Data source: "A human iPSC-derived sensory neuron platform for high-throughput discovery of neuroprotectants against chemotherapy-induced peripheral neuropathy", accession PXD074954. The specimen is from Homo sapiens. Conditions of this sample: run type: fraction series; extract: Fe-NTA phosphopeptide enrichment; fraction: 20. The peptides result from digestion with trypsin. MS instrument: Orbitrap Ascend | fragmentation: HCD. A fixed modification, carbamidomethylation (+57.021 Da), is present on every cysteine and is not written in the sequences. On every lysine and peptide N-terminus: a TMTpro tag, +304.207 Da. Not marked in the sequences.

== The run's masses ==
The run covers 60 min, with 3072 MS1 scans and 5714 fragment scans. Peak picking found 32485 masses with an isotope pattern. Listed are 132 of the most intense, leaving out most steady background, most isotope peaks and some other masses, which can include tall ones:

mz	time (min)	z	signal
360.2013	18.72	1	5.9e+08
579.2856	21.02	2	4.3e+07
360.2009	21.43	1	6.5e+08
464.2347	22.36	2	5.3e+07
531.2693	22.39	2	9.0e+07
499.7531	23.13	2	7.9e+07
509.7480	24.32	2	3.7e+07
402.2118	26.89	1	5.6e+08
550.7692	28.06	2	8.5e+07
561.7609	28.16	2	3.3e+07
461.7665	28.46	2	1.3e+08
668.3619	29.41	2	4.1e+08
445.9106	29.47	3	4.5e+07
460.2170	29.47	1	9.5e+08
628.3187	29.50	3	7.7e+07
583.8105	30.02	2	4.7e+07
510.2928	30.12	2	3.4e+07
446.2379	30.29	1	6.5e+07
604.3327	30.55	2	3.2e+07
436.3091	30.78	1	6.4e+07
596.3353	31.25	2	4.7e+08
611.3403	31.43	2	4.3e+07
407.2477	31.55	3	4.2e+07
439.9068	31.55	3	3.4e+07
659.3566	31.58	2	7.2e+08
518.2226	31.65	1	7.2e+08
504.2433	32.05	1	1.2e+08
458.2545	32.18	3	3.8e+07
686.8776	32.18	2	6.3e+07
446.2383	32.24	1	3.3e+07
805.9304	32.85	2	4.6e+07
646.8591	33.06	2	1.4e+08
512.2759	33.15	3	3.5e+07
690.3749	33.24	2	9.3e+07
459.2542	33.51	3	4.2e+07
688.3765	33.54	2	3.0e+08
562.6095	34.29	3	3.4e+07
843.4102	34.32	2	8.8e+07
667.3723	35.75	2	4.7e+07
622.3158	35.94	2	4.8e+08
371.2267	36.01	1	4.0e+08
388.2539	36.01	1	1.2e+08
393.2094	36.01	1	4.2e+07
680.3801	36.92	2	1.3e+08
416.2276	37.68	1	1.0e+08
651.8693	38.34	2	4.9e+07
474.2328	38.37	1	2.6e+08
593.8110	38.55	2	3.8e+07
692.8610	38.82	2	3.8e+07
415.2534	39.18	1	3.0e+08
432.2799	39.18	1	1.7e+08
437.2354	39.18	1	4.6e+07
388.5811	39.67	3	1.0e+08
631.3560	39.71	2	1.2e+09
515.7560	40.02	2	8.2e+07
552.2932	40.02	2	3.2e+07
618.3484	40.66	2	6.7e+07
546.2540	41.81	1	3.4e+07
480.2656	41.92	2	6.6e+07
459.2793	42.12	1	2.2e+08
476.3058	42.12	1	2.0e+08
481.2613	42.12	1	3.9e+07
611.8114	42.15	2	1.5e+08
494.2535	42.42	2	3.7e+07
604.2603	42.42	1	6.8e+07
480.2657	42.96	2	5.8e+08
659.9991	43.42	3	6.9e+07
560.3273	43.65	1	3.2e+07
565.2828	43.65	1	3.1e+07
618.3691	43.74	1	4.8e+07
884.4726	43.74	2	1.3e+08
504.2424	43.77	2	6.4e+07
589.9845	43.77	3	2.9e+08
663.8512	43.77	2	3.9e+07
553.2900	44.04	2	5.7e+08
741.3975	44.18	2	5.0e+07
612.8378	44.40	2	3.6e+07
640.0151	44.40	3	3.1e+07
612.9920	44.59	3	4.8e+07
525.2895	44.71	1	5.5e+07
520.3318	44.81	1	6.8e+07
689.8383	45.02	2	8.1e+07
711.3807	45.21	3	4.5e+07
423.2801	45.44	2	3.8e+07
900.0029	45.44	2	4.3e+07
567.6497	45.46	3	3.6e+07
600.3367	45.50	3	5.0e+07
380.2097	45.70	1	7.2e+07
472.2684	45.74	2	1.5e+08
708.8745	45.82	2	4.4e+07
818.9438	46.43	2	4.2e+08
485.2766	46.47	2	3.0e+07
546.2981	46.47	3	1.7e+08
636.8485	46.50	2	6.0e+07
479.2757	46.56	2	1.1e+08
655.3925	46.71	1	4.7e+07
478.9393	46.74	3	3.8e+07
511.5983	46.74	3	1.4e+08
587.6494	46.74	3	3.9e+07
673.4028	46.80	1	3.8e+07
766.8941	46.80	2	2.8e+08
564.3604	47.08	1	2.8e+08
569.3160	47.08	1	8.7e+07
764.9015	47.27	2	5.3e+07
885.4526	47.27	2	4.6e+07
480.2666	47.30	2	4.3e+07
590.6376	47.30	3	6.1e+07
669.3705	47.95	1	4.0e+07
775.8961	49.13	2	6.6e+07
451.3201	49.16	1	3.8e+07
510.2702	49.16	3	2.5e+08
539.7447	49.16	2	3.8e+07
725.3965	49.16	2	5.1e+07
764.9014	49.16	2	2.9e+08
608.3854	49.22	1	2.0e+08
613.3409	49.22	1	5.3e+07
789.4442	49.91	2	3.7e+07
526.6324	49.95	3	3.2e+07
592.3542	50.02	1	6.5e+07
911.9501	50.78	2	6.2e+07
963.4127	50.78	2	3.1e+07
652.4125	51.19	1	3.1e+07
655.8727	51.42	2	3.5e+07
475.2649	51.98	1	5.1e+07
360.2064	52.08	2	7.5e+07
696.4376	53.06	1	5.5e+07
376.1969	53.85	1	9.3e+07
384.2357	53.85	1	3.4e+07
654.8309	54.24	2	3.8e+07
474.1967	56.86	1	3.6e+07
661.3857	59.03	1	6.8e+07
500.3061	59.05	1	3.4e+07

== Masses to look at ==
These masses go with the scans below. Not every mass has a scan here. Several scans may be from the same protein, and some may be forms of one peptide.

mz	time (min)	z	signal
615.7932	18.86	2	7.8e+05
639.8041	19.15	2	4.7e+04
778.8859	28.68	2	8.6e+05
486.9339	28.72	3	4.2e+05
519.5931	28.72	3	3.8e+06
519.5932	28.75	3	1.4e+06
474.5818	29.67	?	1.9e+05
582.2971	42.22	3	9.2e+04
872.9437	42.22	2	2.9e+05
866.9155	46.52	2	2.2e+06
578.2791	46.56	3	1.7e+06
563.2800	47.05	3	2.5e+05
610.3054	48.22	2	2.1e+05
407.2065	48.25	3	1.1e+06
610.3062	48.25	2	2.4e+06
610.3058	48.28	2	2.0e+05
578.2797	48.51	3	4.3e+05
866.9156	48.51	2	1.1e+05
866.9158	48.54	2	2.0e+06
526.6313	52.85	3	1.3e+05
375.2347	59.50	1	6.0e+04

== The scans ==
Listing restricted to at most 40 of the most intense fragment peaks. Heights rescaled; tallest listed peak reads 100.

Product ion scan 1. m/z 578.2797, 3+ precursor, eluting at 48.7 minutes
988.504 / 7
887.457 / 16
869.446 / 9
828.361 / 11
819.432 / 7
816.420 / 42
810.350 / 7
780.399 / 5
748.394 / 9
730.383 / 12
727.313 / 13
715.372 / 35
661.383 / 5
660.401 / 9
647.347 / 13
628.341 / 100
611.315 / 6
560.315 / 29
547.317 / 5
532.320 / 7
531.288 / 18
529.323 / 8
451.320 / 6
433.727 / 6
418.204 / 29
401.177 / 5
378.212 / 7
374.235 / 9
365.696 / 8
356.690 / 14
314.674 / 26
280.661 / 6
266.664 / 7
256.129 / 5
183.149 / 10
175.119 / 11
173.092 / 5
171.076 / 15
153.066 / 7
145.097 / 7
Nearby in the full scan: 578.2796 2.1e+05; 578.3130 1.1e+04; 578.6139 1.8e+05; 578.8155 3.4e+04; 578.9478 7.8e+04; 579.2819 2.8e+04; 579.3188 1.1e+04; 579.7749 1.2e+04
Match: S[+79.9663]WSTATSPLGGER, almost certain, 99%
Peak identities: 145.097 TA-28 internal | 173.092 TA internal | 175.119 y1 | 314.674 y6^2 | 401.177 y4-17 | 418.204 y4 | 531.288 y5 | 560.315 b2-98 | 611.315 y6-17 | 628.341 y6 | 647.347 b3-98 | 715.372 y7 | 727.313 b3-18 | 748.394 b4-98 | 816.420 y8 | 819.432 b5-98 | 828.361 b4-18 | 869.446 y9-18 | 887.457 y9 | 988.504 y10

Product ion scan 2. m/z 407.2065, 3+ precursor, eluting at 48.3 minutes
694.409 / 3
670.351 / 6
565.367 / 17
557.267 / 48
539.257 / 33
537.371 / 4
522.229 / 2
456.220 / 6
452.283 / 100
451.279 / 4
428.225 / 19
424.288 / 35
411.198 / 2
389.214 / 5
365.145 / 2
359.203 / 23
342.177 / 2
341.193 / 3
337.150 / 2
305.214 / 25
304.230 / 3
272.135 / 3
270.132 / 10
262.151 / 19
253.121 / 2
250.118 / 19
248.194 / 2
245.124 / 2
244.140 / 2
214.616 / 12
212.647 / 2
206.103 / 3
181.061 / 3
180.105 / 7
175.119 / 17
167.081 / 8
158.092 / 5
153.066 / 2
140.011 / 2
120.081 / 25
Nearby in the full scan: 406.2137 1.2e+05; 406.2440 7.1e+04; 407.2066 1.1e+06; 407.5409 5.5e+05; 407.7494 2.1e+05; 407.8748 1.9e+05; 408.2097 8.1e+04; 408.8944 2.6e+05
Match: FLES[+79.9663]PSR, almost certain, 99%
Peak identities: 120.081 imm. F | 158.092 y1-17 | 175.119 y1 | 180.105 y3^2 | 214.616 y4-98^2 | 244.140 y2-18 | 245.124 y2-17 | 262.151 y2 | 305.214 tag ion | 341.193 y3-18 | 342.177 y3-17 | 359.203 y3 | 424.288 a1 | 428.225 y4-98 | 452.283 b1 | 537.371 a2 | 557.267 y5-98 | 565.367 b2 | 670.351 y6-98 | 694.409 b3

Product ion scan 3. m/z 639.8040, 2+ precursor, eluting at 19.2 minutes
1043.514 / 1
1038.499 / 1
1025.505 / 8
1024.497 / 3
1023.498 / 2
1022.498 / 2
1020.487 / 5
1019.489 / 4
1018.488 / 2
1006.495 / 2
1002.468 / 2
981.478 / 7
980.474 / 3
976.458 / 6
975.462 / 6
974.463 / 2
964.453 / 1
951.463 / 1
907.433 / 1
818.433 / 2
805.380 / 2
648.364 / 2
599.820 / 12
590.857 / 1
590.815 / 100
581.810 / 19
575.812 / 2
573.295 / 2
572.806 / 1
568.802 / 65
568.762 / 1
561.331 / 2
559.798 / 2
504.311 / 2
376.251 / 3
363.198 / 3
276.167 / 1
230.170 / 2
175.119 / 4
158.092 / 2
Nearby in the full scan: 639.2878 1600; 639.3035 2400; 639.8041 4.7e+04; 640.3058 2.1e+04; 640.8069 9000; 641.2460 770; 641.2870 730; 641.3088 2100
Match: AQGSTS[+79.9663]STR, about even, 60%; or AQGST[+79.9663]SSTR, less likely, 35%
The site of the modification is ambiguous.
Peak identities under the best match: 158.092 y1-17 | 175.119 y1 | 276.167 y2 | 363.198 y3 | 376.251 b1 | 504.311 b2 | 561.331 b3 | 590.815 precursor-98^2 | 648.364 b4 | 805.380 y8-98 | 818.433 b6-98

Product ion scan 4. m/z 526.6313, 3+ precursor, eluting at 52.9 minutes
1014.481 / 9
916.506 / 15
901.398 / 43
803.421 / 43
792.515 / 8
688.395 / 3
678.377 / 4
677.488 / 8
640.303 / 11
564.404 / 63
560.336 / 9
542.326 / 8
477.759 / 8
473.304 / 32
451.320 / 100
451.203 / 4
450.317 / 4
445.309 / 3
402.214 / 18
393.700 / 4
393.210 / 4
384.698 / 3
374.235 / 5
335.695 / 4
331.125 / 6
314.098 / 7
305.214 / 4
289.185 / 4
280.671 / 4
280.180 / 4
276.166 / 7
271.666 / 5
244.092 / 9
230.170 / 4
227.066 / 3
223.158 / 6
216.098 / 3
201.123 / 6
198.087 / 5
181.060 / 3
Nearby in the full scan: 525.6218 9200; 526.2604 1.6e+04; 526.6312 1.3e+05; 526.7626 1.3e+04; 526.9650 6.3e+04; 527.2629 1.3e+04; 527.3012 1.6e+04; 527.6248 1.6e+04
Match: S[+79.9663]VSQDLIK, almost certain, 98%
Peak identities: 198.087 SQ-18 internal | 216.098 SQ internal | 244.092 QD internal | 305.214 tag ion | 331.125 SQD internal | 451.320 y1 | 473.304 b2-98 | 560.336 b3-98 | 564.404 y2 | 640.303 b3-18 | 677.488 y3 | 688.395 b4-98 | 792.515 y4 | 803.421 b5-98 | 901.398 b5 | 916.506 b6-98 | 1014.481 b6

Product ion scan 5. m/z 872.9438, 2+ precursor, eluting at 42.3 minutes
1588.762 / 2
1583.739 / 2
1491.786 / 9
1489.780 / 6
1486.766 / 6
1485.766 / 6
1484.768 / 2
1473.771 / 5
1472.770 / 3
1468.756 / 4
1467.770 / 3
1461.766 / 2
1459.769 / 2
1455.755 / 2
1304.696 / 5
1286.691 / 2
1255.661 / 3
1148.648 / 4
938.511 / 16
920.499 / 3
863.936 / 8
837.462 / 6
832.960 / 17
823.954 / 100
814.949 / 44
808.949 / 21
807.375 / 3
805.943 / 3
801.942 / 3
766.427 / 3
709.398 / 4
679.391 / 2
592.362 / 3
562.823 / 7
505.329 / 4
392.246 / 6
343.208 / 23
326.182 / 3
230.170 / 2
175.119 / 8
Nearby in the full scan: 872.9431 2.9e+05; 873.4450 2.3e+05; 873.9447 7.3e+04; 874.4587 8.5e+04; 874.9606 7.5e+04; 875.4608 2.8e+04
Match: SLSSSATPLSS[+79.9663]PAR, highly likely, 90%; or SLSSSATPLS[+79.9663]SPAR, less likely, 5%
The site of the modification is ambiguous.
Peak identities under the best match: 175.119 y1 | 326.182 y3-17 | 343.208 y3 | 392.246 b1 | 505.329 b2 | 592.362 b3 | 679.391 b4 | 709.398 y7-98 | 766.427 b5 | 807.375 y7 | 823.954 precursor-98^2 | 837.462 b6 | 863.936 precursor-18^2 | 920.499 b7-18 | 938.511 b7 | 1148.648 b9 | 1255.661 y13-98 | 1304.696 b11-98

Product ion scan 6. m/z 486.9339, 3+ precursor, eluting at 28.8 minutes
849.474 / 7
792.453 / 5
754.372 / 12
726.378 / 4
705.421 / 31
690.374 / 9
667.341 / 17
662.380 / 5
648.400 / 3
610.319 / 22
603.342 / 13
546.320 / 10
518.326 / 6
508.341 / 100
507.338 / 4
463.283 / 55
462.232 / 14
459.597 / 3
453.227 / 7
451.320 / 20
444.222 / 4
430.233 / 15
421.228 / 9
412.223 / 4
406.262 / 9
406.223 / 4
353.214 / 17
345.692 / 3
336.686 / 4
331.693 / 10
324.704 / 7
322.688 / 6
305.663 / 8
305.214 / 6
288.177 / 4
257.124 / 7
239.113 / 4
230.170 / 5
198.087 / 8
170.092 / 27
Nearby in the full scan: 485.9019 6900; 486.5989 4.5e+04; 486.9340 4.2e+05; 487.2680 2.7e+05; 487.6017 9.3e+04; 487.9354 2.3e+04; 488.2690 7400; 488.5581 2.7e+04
Match: TGM[+15.9949]GSGS[-18.0106]AGK, highly likely, 85%
Peak identities: 198.087 GS[-18.0106]A internal | 305.214 tag ion | 324.704 y4^2 | 353.214 y5^2 | 406.262 b1 | 451.320 y1 | 463.283 b2 | 508.341 y2 | 546.320 b3-64 | 603.342 b4-64 | 610.319 b3 | 648.400 y4 | 667.341 b4 | 690.374 b5-64 | 705.421 y5 | 726.378 a5 | 754.372 b5 | 792.453 y6 | 849.474 y7

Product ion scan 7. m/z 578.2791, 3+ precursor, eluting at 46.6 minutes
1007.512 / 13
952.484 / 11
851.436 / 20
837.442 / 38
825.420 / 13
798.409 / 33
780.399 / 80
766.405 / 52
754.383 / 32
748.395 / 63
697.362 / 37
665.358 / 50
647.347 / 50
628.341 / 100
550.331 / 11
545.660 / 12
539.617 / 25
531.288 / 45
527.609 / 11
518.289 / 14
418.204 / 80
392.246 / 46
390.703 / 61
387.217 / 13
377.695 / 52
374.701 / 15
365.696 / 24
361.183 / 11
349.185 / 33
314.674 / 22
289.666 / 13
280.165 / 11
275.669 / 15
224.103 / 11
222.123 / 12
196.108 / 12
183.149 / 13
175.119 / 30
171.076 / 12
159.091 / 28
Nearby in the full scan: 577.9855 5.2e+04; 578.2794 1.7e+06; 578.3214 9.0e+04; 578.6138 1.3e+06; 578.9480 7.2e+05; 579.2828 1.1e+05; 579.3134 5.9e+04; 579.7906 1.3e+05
The same precursor as scan 1, but 2 min earlier. A modification may sit on another residue here, which would move the fragments between the two sites. Shared peaks include scan 1's y1, y4, y5, y6 and y6^2.
Match: SWSTATS[+79.9663]PLGGER, almost certain, 98%
Peak identities: 159.091 imm. W | 175.119 y1 | 314.674 y6^2 | 349.185 y7-98^2 | 361.183 y3 | 392.246 b1 | 418.204 y4 | 531.288 y5 | 550.331 a2 | 628.341 y6 | 647.347 b3-18 | 665.358 b3 | 697.362 y7-98 | 748.395 b4-18 | 766.405 b4 | 798.409 y8-98 | 837.442 b5 | 1007.512 b7-98

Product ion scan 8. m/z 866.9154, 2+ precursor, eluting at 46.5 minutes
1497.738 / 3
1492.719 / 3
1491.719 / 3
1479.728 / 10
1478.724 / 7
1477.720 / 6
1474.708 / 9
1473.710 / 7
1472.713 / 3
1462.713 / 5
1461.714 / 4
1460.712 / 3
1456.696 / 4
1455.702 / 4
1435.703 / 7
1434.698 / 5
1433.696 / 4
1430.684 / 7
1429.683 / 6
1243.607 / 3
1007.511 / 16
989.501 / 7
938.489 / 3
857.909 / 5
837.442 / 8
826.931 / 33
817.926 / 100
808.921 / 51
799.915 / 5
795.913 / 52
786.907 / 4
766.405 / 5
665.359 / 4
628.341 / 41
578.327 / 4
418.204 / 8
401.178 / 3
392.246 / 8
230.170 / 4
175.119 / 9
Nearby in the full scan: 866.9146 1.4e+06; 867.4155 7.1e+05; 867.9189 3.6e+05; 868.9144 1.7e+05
Same neutral mass as scan 7, at another charge and at about the same time. Recurring here: that scan's b1, b3, b4, b5, y1, y4 and y6.
Match: SWSTATS[+79.9663]PLGGER, almost certain, 99%
Peak identities: 175.119 y1 | 392.246 b1 | 401.178 y4-17 | 418.204 y4 | 578.327 b2 | 628.341 y6 | 665.359 b3 | 766.405 b4 | 817.926 precursor-98^2 | 837.442 b5 | 857.909 precursor-18^2 | 938.489 b6 | 1007.511 b7-98 | 1243.607 y12-98

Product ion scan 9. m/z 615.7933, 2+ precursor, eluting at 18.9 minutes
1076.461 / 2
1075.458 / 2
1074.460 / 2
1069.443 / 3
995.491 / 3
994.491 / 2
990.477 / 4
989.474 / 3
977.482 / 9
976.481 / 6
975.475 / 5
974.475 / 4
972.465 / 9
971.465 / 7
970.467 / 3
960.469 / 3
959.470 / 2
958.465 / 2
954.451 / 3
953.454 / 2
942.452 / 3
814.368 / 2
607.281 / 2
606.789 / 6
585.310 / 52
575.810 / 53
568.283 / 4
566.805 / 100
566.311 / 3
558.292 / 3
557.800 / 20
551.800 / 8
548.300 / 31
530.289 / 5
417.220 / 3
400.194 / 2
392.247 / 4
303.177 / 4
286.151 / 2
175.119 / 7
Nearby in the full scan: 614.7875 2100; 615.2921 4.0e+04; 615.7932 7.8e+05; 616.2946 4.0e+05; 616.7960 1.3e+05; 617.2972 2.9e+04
Match: SSS[+79.9663]PANQR, highly likely, 90%; or SS[+79.9663]SPANQR, less likely, 10%
The site of the modification is ambiguous.
Peak identities under the best match: 175.119 y1 | 286.151 y2-17 | 303.177 y2 | 392.247 b1 | 400.194 y3-17 | 417.220 y3 | 548.300 b3-98 | 566.805 precursor-98^2 | 568.283 y5-17 | 585.310 y5 | 606.789 precursor-18^2 | 607.281 precursor-17^2 | 814.368 b5

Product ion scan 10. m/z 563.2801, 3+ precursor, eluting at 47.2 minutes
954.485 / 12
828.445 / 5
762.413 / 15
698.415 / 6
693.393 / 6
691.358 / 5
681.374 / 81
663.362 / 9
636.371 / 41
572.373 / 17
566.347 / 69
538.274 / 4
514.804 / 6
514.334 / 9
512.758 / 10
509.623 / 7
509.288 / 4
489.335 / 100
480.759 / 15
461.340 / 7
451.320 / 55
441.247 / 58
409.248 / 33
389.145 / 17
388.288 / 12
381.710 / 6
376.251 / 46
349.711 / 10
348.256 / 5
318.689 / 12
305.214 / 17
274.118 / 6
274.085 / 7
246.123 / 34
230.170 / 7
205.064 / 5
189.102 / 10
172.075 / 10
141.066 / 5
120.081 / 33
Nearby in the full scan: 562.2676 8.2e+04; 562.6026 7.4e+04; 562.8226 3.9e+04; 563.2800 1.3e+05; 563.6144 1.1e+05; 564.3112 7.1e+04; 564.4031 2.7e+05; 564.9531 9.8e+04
Match: ALM[+15.9949]GS[+79.9663]FDDK, almost certain, 99%
Peak identities: 120.081 imm. F | 205.064 M[+15.9949]G internal | 305.214 tag ion | 348.256 a1 | 376.251 b1 | 451.320 y1 | 461.340 a2 | 489.335 b2 | 566.347 y2 | 572.373 b3-64 | 636.371 b3 | 663.362 y3-18 | 681.374 y3 | 693.393 b4 | 762.413 b5-98 | 828.445 y4 | 954.485 y6-98

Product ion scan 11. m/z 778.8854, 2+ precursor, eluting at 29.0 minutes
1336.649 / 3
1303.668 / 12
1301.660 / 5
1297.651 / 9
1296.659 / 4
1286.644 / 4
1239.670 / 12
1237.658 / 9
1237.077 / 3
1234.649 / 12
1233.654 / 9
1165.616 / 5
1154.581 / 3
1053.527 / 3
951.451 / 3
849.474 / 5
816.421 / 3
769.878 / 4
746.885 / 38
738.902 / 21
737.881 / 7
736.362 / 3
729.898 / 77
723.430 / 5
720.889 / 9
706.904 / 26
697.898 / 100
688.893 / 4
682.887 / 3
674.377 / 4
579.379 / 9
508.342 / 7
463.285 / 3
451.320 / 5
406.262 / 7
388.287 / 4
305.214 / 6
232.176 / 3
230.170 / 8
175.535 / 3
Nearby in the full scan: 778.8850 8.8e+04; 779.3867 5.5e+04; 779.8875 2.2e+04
Against scan 6, this peptide measures about 97.98 Da heavier. The peaks in common include scan 6's b1, b2, y1 and y2.
Match: TGM[+15.9949]GS[+79.9663]GSAGK, highly likely, 95%
Peak identities: 305.214 tag ion | 406.262 b1 | 451.320 y1 | 463.285 b2 | 508.342 y2 | 579.379 y3 | 723.430 y5 | 729.898 precursor-98^2 | 736.362 b5-98 | 746.885 precursor-64^2 | 769.878 precursor-18^2 | 849.474 y7-98 | 951.451 b8-98 | 1053.527 y9-98

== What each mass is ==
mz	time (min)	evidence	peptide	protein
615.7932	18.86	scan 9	SSS[+79.9663]PANQR (site uncertain)	YEATS2
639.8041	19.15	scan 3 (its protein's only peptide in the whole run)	AQGSTS[+79.9663]STR (site uncertain)	SIRPA (rests on one peptide)
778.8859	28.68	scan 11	TGM[+15.9949]GS[+79.9663]GSAGK	C2CD5
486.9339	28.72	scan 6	TGM[+15.9949]GSGS[-18.0106]AGK	C2CD5
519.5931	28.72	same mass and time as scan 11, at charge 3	TGM[+15.9949]GS[+79.9663]GSAGK	C2CD5
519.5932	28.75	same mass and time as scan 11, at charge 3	TGM[+15.9949]GS[+79.9663]GSAGK	C2CD5
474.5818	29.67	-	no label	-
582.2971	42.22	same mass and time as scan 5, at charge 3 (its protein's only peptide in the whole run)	SLSSSATPLSS[+79.9663]PAR (site uncertain)	PRR36 (rests on one peptide)
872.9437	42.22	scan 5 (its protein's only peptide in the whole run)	SLSSSATPLSS[+79.9663]PAR (site uncertain)	PRR36 (rests on one peptide)
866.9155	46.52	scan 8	SWSTATS[+79.9663]PLGGER	LIMCH1
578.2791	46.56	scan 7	SWSTATS[+79.9663]PLGGER	LIMCH1
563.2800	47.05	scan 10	ALM[+15.9949]GS[+79.9663]FDDK	NCOR1
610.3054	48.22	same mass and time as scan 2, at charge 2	FLES[+79.9663]PSR	YEATS2
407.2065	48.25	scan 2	FLES[+79.9663]PSR	YEATS2
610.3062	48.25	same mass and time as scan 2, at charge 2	FLES[+79.9663]PSR	YEATS2
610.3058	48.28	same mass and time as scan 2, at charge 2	FLES[+79.9663]PSR	YEATS2
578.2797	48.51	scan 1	S[+79.9663]WSTATSPLGGER	LIMCH1
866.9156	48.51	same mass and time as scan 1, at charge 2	S[+79.9663]WSTATSPLGGER	LIMCH1
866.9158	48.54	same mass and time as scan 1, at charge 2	S[+79.9663]WSTATSPLGGER	LIMCH1
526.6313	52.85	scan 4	S[+79.9663]VSQDLIK	LIMCH1
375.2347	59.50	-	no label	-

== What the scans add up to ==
- Scans 1, 4, 7 and 8: 2 peptides of LIM and calponin homology domains-containing protein 1 (LIMCH1, Q9UPQ0). These scans cover residues 297-309 and 377-384 of its 1083 residues.
- Scans 2 and 9: 2 peptides of YEATS domain-containing protein 2 (YEATS2, Q9ULM3). These scans cover residues 115-129 of its 1422 residues.